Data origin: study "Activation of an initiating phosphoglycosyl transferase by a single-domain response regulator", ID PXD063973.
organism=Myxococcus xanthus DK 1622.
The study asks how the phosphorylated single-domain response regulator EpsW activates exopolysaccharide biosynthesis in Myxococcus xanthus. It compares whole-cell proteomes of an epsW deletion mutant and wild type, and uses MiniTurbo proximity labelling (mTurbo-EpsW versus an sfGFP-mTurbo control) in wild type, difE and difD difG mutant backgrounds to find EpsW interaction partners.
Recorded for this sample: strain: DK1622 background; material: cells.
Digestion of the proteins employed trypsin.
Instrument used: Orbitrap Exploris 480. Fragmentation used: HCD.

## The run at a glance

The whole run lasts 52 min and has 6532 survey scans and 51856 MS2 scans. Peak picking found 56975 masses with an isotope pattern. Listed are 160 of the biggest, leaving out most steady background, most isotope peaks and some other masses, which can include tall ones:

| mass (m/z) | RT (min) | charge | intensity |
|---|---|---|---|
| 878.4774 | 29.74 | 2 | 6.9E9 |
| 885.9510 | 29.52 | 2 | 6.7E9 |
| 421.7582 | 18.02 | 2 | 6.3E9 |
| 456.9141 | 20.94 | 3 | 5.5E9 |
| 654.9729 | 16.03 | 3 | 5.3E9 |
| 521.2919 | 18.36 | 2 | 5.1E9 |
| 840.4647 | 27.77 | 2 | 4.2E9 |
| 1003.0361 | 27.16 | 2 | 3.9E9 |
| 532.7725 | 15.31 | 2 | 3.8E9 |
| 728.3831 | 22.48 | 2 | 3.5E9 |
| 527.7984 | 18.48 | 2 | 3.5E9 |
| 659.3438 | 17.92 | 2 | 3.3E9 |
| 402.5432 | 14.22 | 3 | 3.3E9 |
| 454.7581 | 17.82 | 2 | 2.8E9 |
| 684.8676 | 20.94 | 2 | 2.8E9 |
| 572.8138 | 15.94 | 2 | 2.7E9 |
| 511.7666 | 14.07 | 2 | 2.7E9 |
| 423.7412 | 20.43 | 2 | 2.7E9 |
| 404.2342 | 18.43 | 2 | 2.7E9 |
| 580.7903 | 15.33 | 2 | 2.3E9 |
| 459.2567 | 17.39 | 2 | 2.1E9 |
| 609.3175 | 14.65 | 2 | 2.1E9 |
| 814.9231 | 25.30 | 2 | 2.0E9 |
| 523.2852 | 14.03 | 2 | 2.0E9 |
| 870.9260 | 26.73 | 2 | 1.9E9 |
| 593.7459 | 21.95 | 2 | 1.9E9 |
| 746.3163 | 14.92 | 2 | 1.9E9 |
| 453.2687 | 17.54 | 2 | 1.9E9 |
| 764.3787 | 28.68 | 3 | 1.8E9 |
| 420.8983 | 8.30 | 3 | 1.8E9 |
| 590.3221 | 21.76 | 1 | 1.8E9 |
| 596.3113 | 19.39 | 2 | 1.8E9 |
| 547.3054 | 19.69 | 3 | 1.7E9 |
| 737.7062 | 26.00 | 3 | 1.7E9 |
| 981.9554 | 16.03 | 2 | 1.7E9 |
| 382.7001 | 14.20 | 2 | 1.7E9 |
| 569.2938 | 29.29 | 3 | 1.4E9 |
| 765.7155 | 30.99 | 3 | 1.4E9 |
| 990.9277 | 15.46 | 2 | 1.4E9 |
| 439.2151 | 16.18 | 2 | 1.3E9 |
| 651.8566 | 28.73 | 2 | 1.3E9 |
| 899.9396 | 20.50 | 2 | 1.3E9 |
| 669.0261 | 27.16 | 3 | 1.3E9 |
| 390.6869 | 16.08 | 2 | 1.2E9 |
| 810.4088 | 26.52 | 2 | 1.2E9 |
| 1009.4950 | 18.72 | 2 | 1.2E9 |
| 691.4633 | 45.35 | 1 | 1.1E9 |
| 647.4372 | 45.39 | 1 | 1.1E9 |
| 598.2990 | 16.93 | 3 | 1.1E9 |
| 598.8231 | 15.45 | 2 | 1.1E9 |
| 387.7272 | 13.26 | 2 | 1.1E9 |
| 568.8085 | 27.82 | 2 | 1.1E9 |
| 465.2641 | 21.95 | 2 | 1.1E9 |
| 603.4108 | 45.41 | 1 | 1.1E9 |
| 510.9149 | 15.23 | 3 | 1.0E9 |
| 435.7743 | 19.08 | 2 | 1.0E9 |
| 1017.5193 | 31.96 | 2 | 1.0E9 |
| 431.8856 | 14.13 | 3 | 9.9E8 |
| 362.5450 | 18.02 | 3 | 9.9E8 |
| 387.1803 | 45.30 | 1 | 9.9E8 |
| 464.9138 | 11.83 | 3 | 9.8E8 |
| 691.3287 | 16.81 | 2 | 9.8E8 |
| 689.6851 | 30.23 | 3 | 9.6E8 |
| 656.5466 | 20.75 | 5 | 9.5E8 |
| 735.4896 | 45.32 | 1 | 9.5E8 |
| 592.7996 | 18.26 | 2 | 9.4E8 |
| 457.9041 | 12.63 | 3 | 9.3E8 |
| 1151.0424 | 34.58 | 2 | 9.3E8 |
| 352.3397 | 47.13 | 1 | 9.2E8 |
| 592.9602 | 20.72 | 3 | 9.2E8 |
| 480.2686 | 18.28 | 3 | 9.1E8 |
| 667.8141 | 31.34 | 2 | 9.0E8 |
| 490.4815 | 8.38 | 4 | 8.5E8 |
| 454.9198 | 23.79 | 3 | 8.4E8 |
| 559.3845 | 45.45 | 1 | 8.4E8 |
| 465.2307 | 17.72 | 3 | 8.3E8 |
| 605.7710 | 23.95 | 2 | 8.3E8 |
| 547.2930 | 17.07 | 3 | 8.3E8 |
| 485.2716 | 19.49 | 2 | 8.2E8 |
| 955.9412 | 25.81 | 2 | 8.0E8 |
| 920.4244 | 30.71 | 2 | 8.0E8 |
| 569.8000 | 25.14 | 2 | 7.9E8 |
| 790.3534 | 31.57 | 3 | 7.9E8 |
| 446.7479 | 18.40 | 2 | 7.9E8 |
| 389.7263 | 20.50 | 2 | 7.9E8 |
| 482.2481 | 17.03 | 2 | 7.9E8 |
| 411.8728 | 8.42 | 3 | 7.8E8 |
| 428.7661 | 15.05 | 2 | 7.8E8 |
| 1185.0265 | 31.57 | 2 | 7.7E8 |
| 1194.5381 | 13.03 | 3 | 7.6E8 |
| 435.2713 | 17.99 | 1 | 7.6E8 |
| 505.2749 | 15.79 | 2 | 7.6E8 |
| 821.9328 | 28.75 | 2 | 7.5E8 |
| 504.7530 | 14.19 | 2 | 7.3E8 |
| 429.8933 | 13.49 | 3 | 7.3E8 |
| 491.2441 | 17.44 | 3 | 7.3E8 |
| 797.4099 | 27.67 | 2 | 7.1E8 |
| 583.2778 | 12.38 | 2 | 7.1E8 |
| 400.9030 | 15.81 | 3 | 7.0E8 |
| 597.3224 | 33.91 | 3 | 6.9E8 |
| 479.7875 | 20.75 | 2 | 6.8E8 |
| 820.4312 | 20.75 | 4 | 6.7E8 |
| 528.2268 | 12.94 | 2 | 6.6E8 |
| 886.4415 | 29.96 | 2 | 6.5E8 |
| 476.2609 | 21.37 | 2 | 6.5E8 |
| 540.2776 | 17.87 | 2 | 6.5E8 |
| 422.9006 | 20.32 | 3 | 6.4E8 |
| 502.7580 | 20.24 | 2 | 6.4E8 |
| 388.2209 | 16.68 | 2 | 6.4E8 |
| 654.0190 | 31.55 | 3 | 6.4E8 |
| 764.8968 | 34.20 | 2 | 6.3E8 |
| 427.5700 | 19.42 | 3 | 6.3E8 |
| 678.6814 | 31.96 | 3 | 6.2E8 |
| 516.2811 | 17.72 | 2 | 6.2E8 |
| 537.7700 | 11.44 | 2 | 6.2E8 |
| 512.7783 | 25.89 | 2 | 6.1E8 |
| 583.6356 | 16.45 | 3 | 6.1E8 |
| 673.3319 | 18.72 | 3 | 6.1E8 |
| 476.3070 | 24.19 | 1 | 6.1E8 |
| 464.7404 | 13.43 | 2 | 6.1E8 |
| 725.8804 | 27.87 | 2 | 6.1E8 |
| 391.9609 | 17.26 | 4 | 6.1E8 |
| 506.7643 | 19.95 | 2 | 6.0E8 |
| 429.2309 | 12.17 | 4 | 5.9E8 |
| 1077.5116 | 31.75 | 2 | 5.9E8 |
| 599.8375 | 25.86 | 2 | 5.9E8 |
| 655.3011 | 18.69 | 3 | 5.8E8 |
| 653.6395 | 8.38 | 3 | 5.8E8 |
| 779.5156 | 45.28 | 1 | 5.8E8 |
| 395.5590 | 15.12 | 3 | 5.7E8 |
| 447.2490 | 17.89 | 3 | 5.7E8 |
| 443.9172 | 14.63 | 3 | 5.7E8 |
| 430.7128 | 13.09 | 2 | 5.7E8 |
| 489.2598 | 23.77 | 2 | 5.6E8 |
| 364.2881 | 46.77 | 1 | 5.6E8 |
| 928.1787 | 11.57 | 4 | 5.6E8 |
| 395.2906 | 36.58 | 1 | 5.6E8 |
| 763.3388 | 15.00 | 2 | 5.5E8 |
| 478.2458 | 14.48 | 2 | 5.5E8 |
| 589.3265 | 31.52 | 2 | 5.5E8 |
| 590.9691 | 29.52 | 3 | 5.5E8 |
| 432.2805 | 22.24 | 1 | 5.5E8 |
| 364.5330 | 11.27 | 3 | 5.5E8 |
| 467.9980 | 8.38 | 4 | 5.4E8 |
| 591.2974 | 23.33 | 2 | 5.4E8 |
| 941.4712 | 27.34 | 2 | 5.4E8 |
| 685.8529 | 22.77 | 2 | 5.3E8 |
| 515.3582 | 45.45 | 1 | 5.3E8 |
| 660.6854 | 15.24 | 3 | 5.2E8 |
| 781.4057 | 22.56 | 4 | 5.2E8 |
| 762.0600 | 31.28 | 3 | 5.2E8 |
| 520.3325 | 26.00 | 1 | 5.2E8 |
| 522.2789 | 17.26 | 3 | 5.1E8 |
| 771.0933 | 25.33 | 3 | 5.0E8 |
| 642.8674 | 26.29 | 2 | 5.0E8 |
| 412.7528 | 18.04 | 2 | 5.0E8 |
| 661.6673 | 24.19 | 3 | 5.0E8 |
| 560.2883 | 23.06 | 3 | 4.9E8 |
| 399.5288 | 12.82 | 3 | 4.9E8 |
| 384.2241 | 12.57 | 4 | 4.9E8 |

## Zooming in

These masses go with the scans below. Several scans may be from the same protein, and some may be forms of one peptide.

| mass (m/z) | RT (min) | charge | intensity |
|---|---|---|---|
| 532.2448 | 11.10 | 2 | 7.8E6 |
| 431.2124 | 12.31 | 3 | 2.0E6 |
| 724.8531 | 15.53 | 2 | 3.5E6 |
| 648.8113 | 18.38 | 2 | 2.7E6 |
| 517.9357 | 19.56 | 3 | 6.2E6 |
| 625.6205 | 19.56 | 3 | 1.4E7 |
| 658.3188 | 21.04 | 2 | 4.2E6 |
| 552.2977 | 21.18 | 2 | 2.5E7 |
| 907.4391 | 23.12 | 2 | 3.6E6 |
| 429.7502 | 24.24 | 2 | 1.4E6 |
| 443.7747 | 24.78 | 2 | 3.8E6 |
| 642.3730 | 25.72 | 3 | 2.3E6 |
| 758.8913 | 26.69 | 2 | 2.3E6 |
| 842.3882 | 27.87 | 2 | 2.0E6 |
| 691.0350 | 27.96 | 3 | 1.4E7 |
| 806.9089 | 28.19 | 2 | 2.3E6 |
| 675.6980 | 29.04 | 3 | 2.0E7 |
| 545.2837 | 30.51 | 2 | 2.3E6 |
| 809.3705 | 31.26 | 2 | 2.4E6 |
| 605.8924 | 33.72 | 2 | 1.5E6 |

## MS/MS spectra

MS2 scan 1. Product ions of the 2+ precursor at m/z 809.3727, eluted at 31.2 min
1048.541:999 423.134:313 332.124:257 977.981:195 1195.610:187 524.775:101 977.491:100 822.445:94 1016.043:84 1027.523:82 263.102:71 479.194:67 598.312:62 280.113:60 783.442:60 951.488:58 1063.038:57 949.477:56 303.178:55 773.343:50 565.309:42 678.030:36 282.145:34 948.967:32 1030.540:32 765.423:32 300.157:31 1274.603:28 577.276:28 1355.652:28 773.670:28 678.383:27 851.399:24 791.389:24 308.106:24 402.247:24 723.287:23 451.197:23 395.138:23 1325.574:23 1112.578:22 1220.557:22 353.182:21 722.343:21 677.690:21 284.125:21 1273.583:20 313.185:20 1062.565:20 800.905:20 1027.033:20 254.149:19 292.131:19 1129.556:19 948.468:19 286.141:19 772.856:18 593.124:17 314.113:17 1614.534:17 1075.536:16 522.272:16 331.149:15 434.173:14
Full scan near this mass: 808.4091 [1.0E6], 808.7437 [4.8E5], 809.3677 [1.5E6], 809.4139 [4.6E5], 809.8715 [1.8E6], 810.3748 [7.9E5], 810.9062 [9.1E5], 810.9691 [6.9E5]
Ion assignments:
303.178: y3
402.247: y4
565.309: y5
765.423: y7
822.445: y8
951.488: y9
1048.541: y10
524.775: y10++
1195.610: y11
598.312: y11++
1355.652: y12
263.102: b2
423.134: b3
1030.540: y10-H2O
395.138: a3
280.113: int FC[Carbamidomethyl]-CO
284.125: int PEG
308.106: int FC[Carbamidomethyl]
Sequences that fit:
#1 DFC[Carbamidomethyl]FPEGSLYVAGR (0.99)

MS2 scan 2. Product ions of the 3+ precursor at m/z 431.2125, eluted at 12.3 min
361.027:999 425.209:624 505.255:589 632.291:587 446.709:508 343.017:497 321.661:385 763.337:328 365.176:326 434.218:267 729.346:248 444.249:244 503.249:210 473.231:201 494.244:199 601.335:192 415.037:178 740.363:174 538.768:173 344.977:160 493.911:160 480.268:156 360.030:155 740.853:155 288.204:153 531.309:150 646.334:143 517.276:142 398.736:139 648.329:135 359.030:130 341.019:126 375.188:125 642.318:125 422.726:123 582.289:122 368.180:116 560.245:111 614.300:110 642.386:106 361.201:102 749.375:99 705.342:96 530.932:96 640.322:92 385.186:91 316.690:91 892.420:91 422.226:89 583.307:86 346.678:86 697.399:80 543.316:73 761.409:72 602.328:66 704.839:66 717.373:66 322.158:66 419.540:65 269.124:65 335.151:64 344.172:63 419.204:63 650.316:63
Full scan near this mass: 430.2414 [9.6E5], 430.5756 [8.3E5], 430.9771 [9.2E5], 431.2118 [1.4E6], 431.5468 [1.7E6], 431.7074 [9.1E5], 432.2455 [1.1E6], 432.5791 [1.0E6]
Ion assignments:
335.151: y2
434.218: y3
505.255: y4
642.318: y5
321.661: y5++
729.346: y6
365.176: y6++
892.420: y7
446.709: y7++
503.249: y8++
538.768: y9++
582.289: y10++
650.316: b6
494.244: y8-H2O++
269.124: b3-H2O
385.186: b7-H2O++
425.209: precursor-H2O+++
Sequences that fit:
#1 QSALYSHAVC[Carbamidomethyl]R (0.99)

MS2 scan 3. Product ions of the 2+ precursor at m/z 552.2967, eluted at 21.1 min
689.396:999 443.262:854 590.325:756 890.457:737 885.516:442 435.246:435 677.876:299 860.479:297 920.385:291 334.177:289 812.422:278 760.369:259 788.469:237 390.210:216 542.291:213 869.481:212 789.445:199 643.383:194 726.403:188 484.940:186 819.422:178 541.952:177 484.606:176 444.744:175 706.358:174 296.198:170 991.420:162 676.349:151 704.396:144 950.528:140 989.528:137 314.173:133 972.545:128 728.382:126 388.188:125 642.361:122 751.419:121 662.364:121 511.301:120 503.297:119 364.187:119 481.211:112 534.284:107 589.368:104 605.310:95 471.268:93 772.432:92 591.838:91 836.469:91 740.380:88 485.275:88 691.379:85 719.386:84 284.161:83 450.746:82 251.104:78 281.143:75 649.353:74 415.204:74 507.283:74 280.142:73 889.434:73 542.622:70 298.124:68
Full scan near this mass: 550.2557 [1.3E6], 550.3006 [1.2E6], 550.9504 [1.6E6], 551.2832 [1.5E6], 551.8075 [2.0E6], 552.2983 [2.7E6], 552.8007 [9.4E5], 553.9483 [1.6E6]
Ion assignments:
390.210: y4
503.297: y5
590.325: y6
689.396: y7
788.469: y8
885.516: y9
443.262: y9++
972.545: y10
415.204: b4
298.124: b3-H2O
284.161: int SPV
296.198: int PVV
Sequences that fit:
#1 MSPVVSLGSAR (0.99)

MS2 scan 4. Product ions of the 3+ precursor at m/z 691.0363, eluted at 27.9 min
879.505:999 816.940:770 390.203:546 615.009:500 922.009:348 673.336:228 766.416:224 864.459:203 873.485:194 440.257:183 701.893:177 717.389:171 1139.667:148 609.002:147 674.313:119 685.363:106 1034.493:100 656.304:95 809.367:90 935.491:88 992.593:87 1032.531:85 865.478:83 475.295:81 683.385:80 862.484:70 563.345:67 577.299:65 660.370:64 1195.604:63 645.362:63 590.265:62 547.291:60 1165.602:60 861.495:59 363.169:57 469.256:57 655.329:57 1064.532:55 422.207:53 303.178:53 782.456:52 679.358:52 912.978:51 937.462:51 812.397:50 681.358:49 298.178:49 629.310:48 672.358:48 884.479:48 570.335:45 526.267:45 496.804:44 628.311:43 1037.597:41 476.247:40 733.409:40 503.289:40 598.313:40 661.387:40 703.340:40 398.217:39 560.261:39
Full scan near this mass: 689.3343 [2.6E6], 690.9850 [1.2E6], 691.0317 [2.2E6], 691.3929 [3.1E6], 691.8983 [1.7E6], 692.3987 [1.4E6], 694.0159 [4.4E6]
Ion assignments:
563.345: y10++
701.893: y12++
766.416: y13++
816.940: y14++
873.485: y15++
922.009: y16++
615.009: y16+++
422.207: b5-NH3
685.363: precursor-NH3+++
Sequences that fit:
#1 GGNPLTENYSVLRPEVLGR (0.90)

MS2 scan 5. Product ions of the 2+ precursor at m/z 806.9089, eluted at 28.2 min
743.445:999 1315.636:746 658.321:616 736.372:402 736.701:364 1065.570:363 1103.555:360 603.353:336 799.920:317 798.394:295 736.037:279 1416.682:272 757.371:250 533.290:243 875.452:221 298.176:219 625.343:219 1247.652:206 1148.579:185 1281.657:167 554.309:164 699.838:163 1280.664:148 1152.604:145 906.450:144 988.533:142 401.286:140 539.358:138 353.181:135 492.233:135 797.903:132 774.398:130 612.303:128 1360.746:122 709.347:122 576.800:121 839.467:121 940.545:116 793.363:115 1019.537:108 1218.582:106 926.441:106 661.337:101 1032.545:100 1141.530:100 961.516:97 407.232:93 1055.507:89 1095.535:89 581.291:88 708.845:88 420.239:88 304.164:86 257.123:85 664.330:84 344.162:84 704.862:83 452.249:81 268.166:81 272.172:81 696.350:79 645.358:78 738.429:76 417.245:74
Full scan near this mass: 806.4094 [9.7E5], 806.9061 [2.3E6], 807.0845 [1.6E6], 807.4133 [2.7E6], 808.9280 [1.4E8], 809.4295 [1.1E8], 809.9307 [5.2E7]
Ion assignments:
401.286: y3
645.358: y5
774.398: y6
875.452: y7
988.533: y8
1103.555: y9
1218.582: y10
1315.636: y11
658.321: y11++
1416.682: y12
708.845: y12++
757.371: y13++
298.176: b3
699.838: y12-H2O++
797.903: precursor-H2O++
798.394: precursor-NH3++
709.347: y12++ isotope
Sequences that fit:
#1 VPTPDDLTEEDLLR (0.99)

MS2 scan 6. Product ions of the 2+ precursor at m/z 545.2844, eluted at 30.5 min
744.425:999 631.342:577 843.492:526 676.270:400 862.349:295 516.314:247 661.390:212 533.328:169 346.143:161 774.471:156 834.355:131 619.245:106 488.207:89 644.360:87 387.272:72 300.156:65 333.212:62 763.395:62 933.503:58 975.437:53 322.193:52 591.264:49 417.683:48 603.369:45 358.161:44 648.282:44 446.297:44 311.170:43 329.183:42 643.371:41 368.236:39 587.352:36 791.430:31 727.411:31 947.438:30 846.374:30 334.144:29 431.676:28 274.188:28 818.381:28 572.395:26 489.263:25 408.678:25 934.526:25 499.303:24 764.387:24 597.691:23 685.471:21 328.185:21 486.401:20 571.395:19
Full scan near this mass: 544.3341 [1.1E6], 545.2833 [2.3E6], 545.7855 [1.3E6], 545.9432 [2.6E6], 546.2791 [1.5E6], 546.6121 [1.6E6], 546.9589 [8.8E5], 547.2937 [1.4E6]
Ion assignments:
274.188: y2
387.272: y3
516.314: y4
631.342: y5
744.425: y6
843.492: y7
346.143: b3
328.185: int VLD
358.161: int LDE
Sequences that fit:
#1 DMVLDELVR (0.99)
Probable co-eluting peptide: RDESMGWLQSIVSK [z=3] - y3 333.212, y4 446.297, b4 488.207, y5 533.328, y6 661.390, b6 676.270, y7 774.471, b7 862.349, b8 975.437

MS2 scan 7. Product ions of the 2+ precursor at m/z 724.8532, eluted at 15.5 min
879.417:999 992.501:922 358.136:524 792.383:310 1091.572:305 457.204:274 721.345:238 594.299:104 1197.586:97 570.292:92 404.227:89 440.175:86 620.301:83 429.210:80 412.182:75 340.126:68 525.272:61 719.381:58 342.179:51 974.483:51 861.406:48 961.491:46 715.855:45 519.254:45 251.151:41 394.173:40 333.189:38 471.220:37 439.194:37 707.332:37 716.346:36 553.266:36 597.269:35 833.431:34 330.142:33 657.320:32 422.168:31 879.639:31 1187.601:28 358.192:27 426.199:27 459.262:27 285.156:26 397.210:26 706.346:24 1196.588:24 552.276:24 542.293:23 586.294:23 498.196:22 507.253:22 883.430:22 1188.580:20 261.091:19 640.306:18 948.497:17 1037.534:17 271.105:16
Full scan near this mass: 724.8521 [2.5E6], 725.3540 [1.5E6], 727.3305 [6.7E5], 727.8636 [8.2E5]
Ion assignments:
333.189: y3
404.227: y4
519.254: y5
620.301: y6
721.345: y7
792.383: y8
879.417: y9
992.501: y10
1091.572: y11
358.136: b4
457.204: b5
570.292: b6
657.320: b7
861.406: y9-H2O
974.483: y10-H2O
340.126: b4-H2O
439.194: b5-H2O
440.175: b5-NH3
552.276: b6-H2O
553.266: b6-NH3
330.142: a4
429.210: a5
542.293: a6
715.855: precursor-H2O++
716.346: precursor-NH3++
285.156: int GQV
342.179: int GGQV
Sequences that fit:
#1 DGGQVLSATTDASAR (0.99)

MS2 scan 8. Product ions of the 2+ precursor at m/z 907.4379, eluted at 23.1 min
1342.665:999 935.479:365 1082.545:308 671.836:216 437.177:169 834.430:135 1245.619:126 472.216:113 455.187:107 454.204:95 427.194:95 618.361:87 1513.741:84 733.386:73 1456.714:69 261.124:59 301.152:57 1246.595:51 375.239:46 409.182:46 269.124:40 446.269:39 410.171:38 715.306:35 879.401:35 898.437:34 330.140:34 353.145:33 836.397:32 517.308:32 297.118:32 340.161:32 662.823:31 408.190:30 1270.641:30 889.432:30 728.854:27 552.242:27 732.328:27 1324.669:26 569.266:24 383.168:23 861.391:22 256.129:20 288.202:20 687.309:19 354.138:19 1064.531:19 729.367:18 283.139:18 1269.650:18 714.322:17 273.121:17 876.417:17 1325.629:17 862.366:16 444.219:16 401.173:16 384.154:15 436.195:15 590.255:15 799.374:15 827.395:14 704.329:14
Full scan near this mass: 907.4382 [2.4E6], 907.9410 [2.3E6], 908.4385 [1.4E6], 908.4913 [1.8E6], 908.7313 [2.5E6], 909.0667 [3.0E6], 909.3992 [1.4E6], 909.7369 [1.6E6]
Ion assignments:
288.202: y2
375.239: y3
446.269: y4
517.308: y5
618.361: y6
733.386: y7
834.430: y8
935.479: y9
1082.545: y10
1245.619: y11
1342.665: y12
671.836: y12++
1456.714: y13
728.854: y13++
1513.741: y14
836.397: y16++
301.152: b4
472.216: b6
569.266: b7
732.328: b8
879.401: b9
1064.531: y10-H2O
1324.669: y12-H2O
1325.629: y12-NH3
662.823: y12-H2O++
799.374: y15-NH3++
827.395: y16-H2O++
283.139: b4-H2O
340.161: b5-H2O
454.204: b6-H2O
455.187: b6-NH3
552.242: b7-NH3
714.322: b8-H2O
715.306: b8-NH3
861.391: b9-H2O
862.366: b9-NH3
444.219: a6
898.437: precursor-H2O++
261.124: int PY
269.124: int GNP
273.121: int TGN
330.140: int GTGN
408.190: int PYF
Sequences that fit:
#1 AAGTGNPYFTTDTAASLR (0.99)

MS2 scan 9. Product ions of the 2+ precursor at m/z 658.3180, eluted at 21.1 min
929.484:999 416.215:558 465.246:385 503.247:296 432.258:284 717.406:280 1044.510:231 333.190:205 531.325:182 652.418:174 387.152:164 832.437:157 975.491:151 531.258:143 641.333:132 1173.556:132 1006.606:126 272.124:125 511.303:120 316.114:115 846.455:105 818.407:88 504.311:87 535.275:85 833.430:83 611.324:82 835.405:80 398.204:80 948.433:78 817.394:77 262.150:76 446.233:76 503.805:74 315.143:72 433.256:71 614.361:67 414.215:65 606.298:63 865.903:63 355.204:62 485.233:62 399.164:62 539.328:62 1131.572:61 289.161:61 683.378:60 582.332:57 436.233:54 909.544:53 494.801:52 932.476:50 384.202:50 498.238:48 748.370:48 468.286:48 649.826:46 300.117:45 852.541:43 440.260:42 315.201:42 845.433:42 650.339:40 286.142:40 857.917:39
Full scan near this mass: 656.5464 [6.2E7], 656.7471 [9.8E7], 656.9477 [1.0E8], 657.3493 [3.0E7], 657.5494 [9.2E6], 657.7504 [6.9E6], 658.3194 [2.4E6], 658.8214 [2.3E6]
Ion assignments:
262.150: y2
333.190: y3
432.258: y4
531.325: y5
717.406: y6
832.437: y7
929.484: y8
465.246: y8++
1044.510: y9
1173.556: y10
272.124: b3
387.152: b4
316.114: int AED
399.164: int PDW
498.238: int PDWV
Sequences that fit:
#1 AAEDPDWVVASR (0.99)
Probable co-eluting peptide: ANPSHVAASMPGTVIALHAK [z=3] - y5 539.328, b6 606.298, y6 652.418, b8 748.370, b9 835.405, y10 1006.606

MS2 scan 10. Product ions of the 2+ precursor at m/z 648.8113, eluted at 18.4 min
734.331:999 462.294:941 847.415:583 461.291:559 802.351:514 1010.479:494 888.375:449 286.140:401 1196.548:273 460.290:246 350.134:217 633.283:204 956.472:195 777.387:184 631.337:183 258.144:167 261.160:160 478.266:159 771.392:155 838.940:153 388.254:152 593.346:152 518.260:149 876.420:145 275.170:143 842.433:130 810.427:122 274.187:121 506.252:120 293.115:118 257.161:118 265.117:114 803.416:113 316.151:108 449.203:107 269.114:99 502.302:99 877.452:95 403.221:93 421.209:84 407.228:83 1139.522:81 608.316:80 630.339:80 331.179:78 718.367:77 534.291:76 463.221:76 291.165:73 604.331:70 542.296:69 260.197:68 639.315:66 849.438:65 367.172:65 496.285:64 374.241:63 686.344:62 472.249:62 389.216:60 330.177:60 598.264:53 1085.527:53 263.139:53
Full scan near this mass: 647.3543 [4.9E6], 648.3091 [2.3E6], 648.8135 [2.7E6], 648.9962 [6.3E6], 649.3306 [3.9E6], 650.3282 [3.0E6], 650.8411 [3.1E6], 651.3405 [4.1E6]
Ion assignments:
274.187: y2
518.260: y4
633.283: y5
734.331: y6
847.415: y7
1010.479: y8
1139.522: y9
1196.548: y10
286.140: b3
449.203: b4
257.161: y2-NH3
258.144: a3
421.209: a4
350.134: int GEY
463.221: int GEYL
Sequences that fit:
#1 VGEYLTDDEVR with an M+1 precursor (0.99)

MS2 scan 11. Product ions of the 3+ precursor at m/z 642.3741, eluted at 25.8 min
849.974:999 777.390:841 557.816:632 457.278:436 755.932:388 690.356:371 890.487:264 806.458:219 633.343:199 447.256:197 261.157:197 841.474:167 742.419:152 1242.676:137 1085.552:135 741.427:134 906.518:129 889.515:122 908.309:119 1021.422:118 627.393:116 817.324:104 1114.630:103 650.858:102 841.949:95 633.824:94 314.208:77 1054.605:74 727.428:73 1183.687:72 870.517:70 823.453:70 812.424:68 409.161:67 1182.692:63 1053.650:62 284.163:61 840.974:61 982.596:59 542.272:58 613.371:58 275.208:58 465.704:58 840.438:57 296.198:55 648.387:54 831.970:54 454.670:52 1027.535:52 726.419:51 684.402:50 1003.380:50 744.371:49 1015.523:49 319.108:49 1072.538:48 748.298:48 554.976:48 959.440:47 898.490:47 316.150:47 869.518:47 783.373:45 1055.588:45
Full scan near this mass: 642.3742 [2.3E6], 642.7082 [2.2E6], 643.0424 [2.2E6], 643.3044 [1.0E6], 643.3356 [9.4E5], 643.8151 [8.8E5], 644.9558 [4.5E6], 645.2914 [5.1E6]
Ion assignments:
261.157: y2
457.278: y4
613.371: y6
684.402: y7
741.427: y8
869.518: y9
982.596: y10
1053.650: y11
1182.692: y12
648.387: y13++
727.428: y15++
755.932: y16++
806.458: y17++
849.974: y18++
906.518: y19++
314.208: b3
840.974: y18-H2O++
841.474: y18-NH3++
296.198: b3-H2O
726.419: b16-NH3++
1183.687: y12 isotope
Sequences that fit:
#1 LLSTGGTLEALKGAGVPVNK (0.99)

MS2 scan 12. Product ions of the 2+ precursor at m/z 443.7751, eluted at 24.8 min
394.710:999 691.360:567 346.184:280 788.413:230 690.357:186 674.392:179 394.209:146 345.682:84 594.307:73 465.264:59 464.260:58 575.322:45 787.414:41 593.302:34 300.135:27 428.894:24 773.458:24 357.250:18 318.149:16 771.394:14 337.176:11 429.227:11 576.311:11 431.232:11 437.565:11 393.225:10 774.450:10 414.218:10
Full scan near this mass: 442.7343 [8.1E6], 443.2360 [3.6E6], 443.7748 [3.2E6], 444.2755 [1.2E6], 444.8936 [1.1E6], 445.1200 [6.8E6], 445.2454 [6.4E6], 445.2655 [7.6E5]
Ion assignments:
357.250: y3
575.322: y5
674.392: y6
773.458: y7
Sequences that fit:
#1 LVVSMLPK (0.85)
#2 something else (0.15)

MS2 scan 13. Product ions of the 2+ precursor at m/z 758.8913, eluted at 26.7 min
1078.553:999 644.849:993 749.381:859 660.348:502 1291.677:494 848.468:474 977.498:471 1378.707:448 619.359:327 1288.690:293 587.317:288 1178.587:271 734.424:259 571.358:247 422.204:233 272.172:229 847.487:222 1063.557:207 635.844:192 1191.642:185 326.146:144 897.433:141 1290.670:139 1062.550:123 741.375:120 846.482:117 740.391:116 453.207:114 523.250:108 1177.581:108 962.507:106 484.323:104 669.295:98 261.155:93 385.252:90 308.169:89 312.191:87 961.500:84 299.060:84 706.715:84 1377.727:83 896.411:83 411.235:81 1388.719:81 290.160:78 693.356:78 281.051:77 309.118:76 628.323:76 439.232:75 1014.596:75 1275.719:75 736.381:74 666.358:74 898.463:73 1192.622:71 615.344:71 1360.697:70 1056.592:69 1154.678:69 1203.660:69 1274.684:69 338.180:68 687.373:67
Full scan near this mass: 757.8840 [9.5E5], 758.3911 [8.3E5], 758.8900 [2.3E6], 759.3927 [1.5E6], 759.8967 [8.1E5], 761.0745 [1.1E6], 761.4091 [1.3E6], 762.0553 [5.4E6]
Ion assignments:
272.172: y2
385.252: y3
484.323: y4
571.358: y5
734.424: y6
848.468: y7
977.498: y8
1078.553: y9
1191.642: y10
1288.690: y11
644.849: y11++
326.146: b4
439.232: b5
587.317: y10-H2O++
635.844: y11-H2O++
693.356: y12-NH3++
309.118: b4-NH3
422.204: b5-NH3
523.250: b6-NH3
411.235: a5
312.191: int PLT
Sequences that fit:
#1 GGNPLTENYSVLRP (0.99)

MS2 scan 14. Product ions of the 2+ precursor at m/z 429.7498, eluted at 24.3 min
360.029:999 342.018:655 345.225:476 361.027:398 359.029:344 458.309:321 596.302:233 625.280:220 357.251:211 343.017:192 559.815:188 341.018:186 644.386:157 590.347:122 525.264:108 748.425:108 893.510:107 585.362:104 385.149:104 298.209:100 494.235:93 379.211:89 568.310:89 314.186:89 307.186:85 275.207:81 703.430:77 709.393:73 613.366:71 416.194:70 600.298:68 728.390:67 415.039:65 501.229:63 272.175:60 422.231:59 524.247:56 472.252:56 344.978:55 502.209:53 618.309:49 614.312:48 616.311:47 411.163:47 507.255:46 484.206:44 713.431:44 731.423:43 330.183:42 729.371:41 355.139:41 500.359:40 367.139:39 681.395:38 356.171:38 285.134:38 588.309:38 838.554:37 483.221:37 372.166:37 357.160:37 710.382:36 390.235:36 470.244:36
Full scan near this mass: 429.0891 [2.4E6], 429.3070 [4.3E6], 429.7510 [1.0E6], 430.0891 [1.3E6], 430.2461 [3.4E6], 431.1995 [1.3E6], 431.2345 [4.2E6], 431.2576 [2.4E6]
Ion assignments: no assignments
Sequences that fit: not identified

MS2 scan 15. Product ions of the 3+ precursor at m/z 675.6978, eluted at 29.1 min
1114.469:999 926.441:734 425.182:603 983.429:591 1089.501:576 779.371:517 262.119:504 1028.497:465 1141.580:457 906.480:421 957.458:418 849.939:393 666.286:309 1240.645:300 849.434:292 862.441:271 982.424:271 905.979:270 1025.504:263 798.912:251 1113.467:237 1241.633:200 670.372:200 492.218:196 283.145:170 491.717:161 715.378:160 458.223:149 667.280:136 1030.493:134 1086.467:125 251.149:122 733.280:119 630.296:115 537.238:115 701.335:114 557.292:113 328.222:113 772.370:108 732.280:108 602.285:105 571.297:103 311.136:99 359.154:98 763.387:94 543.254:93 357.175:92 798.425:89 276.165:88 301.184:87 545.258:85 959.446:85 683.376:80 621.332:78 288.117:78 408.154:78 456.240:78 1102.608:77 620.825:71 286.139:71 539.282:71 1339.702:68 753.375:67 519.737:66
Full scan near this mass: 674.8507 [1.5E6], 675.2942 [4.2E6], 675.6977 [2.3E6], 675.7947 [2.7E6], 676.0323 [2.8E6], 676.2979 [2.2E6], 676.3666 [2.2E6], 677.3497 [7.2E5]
Ion assignments:
630.296: y5
701.335: y6
772.370: y7
957.458: y9
1028.497: y10
1141.580: y11
571.297: y11++
1240.645: y12
620.825: y12++
1339.702: y13
670.372: y13++
763.387: y15++
798.912: y16++
849.434: y17++
905.979: y18++
328.222: b3
286.139: int DAV
288.117: int TAD
357.175: int ADAV
359.154: int TADA
621.332: y12++ isotope
849.939: y17++ isotope
906.480: y18++ isotope
Sequences that fit:
#1 TLLTADAVVIAGQAASHC[Carbamidomethyl]VK (0.99)
Probable co-eluting peptide: NFYFLEM[Oxidation]NTR [z=2] - b2 262.119, y2 276.165, b3 425.182, y5 666.286, y6 779.371, y7 926.441, y8 1089.501

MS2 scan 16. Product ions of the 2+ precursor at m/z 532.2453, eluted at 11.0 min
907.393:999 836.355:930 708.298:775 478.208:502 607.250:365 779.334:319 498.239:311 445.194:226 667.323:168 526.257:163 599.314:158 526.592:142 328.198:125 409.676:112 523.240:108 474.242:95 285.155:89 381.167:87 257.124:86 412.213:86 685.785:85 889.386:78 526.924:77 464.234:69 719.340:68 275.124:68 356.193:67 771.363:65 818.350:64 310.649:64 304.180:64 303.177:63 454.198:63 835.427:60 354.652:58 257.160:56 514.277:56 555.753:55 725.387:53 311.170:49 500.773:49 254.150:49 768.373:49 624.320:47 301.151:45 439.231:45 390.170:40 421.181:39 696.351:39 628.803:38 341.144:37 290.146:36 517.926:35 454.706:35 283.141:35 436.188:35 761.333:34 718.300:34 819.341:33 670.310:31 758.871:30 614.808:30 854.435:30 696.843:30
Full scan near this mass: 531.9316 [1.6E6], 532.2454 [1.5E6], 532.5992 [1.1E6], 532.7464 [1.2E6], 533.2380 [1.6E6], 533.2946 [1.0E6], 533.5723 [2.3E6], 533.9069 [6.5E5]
Ion assignments:
290.146: y2
478.208: y4
607.250: y5
708.298: y6
354.652: y6++
779.334: y7
390.170: y7++
836.355: y8
907.393: y9
454.198: y9++
285.155: b4
356.193: b5
381.167: y7-H2O++
818.350: y8-H2O
409.676: y8-H2O++
445.194: y9-H2O++
439.231: b6-H2O
257.160: a4
328.198: a5
523.240: precursor-H2O++
301.151: int AGAT
Sequences that fit:
#1 GVAGATEGMDR (0.99)

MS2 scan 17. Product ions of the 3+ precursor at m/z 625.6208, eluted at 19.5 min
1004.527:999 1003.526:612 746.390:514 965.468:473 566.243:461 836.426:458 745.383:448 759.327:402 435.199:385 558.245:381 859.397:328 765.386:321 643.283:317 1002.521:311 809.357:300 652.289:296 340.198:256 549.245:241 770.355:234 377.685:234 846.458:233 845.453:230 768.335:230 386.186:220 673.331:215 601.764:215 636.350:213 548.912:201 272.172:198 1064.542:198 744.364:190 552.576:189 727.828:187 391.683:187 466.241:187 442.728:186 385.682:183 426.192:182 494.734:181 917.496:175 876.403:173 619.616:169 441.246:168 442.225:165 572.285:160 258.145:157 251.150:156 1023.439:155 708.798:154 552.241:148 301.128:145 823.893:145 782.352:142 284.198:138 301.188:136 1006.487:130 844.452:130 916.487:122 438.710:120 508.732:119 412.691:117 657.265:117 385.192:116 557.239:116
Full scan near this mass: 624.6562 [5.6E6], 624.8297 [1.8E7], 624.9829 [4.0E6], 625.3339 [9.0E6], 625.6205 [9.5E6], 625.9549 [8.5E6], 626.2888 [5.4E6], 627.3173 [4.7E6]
Ion assignments: no assignments
Sequences that fit: no reliable match
Several fragments fit a peptide of similar m/z: ALVEAEAVYQR [z=2] - b3 284.198, y3 466.241, y5 636.350, y6 765.386, y7 836.426, y8 965.468, y9 1064.542

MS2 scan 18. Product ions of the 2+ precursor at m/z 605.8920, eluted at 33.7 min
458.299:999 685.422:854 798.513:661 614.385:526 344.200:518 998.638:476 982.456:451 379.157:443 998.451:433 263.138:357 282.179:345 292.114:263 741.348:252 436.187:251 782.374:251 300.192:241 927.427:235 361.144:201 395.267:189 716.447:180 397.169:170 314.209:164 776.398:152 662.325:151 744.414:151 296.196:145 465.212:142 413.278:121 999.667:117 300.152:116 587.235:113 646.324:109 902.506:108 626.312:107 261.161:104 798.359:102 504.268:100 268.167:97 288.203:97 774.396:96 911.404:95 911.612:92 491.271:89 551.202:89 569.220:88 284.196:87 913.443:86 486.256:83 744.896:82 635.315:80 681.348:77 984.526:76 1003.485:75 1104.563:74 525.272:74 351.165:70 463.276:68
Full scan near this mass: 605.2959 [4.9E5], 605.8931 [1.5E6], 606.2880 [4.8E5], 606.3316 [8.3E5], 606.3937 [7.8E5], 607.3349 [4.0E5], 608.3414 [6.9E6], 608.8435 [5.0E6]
Ion assignments:
458.299: y4
614.385: y6
685.422: y7
798.513: y8
998.638: y10
300.192: b3
413.278: b4
282.179: b3-H2O
395.267: b4-H2O
296.196: int LSL-H2O
314.209: int LSL
Sequences that fit:
#1 VLSLLAGVPLTK (0.99)

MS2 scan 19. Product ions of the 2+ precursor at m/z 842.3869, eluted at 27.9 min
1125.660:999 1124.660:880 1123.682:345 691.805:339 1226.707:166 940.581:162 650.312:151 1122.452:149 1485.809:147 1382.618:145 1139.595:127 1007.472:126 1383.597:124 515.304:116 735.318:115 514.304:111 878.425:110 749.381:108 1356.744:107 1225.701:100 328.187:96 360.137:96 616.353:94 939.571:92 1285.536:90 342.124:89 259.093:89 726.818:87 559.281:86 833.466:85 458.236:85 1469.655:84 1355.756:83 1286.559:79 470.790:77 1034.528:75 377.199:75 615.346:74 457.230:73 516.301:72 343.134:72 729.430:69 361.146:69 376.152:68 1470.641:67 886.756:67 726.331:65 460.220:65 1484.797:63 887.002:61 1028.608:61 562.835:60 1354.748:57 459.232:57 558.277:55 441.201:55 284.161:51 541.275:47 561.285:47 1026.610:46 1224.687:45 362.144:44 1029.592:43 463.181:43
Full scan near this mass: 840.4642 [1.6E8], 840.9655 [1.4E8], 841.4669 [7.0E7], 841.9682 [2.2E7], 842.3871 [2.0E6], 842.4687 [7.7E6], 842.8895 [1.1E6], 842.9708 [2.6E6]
Ion assignments:
377.199: y3
650.312: y5
749.381: y6
878.425: y7
1007.472: y8
1285.536: y10
1382.618: y11
691.805: y11++
1469.655: y12
735.318: y12++
726.331: y12-H2O++
726.818: y12-NH3++
284.161: b3-H2O
376.152: int PYD
Sequences that fit:
#1 LTSPYDEEVSWAMR (0.99)

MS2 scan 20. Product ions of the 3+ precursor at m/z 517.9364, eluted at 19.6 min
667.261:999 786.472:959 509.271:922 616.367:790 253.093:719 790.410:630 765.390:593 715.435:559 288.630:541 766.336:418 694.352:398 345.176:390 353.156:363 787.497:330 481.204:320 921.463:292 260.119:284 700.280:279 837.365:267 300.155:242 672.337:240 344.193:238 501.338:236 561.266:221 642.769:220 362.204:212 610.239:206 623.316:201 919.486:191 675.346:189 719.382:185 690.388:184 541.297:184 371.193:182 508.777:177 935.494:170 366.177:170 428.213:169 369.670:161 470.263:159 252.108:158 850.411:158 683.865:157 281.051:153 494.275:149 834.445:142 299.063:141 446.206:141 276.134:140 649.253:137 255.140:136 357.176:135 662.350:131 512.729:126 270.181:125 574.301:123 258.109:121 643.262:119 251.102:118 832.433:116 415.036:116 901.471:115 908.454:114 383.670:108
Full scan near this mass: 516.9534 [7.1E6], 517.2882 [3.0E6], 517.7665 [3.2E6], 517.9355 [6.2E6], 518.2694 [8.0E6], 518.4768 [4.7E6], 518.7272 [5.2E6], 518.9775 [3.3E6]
Ion assignments:
501.338: y5
616.367: y6
715.435: y7
786.472: y8
252.108: b2
353.156: b3
610.239: b5
667.261: b6
766.336: b7
383.670: b7++
837.365: b8
649.253: b6-H2O
258.109: int DAA
357.176: int AVDA
371.193: int DAAL
Sequences that fit:
#1 HNTPC[Carbamidomethyl]GVAVDAALVK (0.99)
Probable co-eluting peptide: VGIAAEVYGR [z=2] - b3 270.181, y4 494.275, b6 541.297, y5 623.316, y6 694.352, y7 765.390, y9 935.494

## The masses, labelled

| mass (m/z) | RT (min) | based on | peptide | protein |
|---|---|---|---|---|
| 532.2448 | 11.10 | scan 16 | GVAGATEGMDR | pyrH |
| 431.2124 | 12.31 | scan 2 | QSALYSHAVC[Carbamidomethyl]R | HEAT repeat domain-containing protein (Q1CW01) |
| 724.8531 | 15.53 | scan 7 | DGGQVLSATTDASAR | HEAT repeat domain-containing protein (Q1CW01) |
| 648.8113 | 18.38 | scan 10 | VGEYLTDDEVR with an M+1 precursor | HEAT repeat domain-containing protein (Q1CW01) |
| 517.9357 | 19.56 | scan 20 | HNTPC[Carbamidomethyl]GVAVDAALVK | purH |
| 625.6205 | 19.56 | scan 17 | no label | - |
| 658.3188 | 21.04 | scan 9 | AAEDPDWVVASR | HEAT repeat domain-containing protein (Q1CW01) |
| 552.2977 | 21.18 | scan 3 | MSPVVSLGSAR | Trigger factor (Q1CZ89) |
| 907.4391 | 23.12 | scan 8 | AAGTGNPYFTTDTAASLR | pyrH |
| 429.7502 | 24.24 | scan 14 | no label | - |
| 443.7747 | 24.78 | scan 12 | LVVSMLPK | HEAT repeat domain-containing protein (Q1CW01) |
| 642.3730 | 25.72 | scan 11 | LLSTGGTLEALKGAGVPVNK | purH |
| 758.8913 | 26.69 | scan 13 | GGNPLTENYSVLRP | Nicotinamidase (Q1CWC1) |
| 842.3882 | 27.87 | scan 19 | LTSPYDEEVSWAMR | HEAT repeat domain-containing protein (Q1CW01) |
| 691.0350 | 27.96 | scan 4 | GGNPLTENYSVLRPEVLGR | Nicotinamidase (Q1CWC1) |
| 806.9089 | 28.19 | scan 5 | VPTPDDLTEEDLLR | Trigger factor (Q1CZ89) |
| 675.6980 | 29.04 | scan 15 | TLLTADAVVIAGQAASHC[Carbamidomethyl]VK | Nicotinamidase (Q1CWC1) |
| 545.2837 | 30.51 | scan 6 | DMVLDELVR | Trigger factor (Q1CZ89) |
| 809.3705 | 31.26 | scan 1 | DFC[Carbamidomethyl]FPEGSLYVAGR | Nicotinamidase (Q1CWC1) |
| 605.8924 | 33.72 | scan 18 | VLSLLAGVPLTK | HEAT repeat domain-containing protein (Q1CW01) |

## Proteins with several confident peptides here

- Scans 1, 4, 13 and 15: 4 peptides of Nicotinamidase (MXAN_7189, Q1CWC1). These scans cover residues 64-77, 223-241 and 257-276 of its 354 residues.
- Scans 2, 7, 9, 10, 12, 18 and 19: 7 peptides of HEAT repeat domain-containing protein (MXAN_7309, Q1CW01). These scans cover residues 89-103, 556-566, 772-782, 871-882, 941-952, 1012-1025 and 1128-1135 of its 1214 residues.
- Scans 3, 5 and 6: 3 peptides of Trigger factor (MXAN_6153, Q1CZ89). These scans cover residues 54-64, 83-96 and 248-256 of its 396 residues.
- Scans 8 and 16: 2 peptides of Uridylate kinase (pyrH, Q1D1I1). These scans cover residues 65-75 and 137-154 of its 250 residues.
- Scans 11 and 20: 2 peptides of Bifunctional purine biosynthesis protein PurH (purH, Q1D898). These scans cover residues 27-46 and 273-287 of its 514 residues.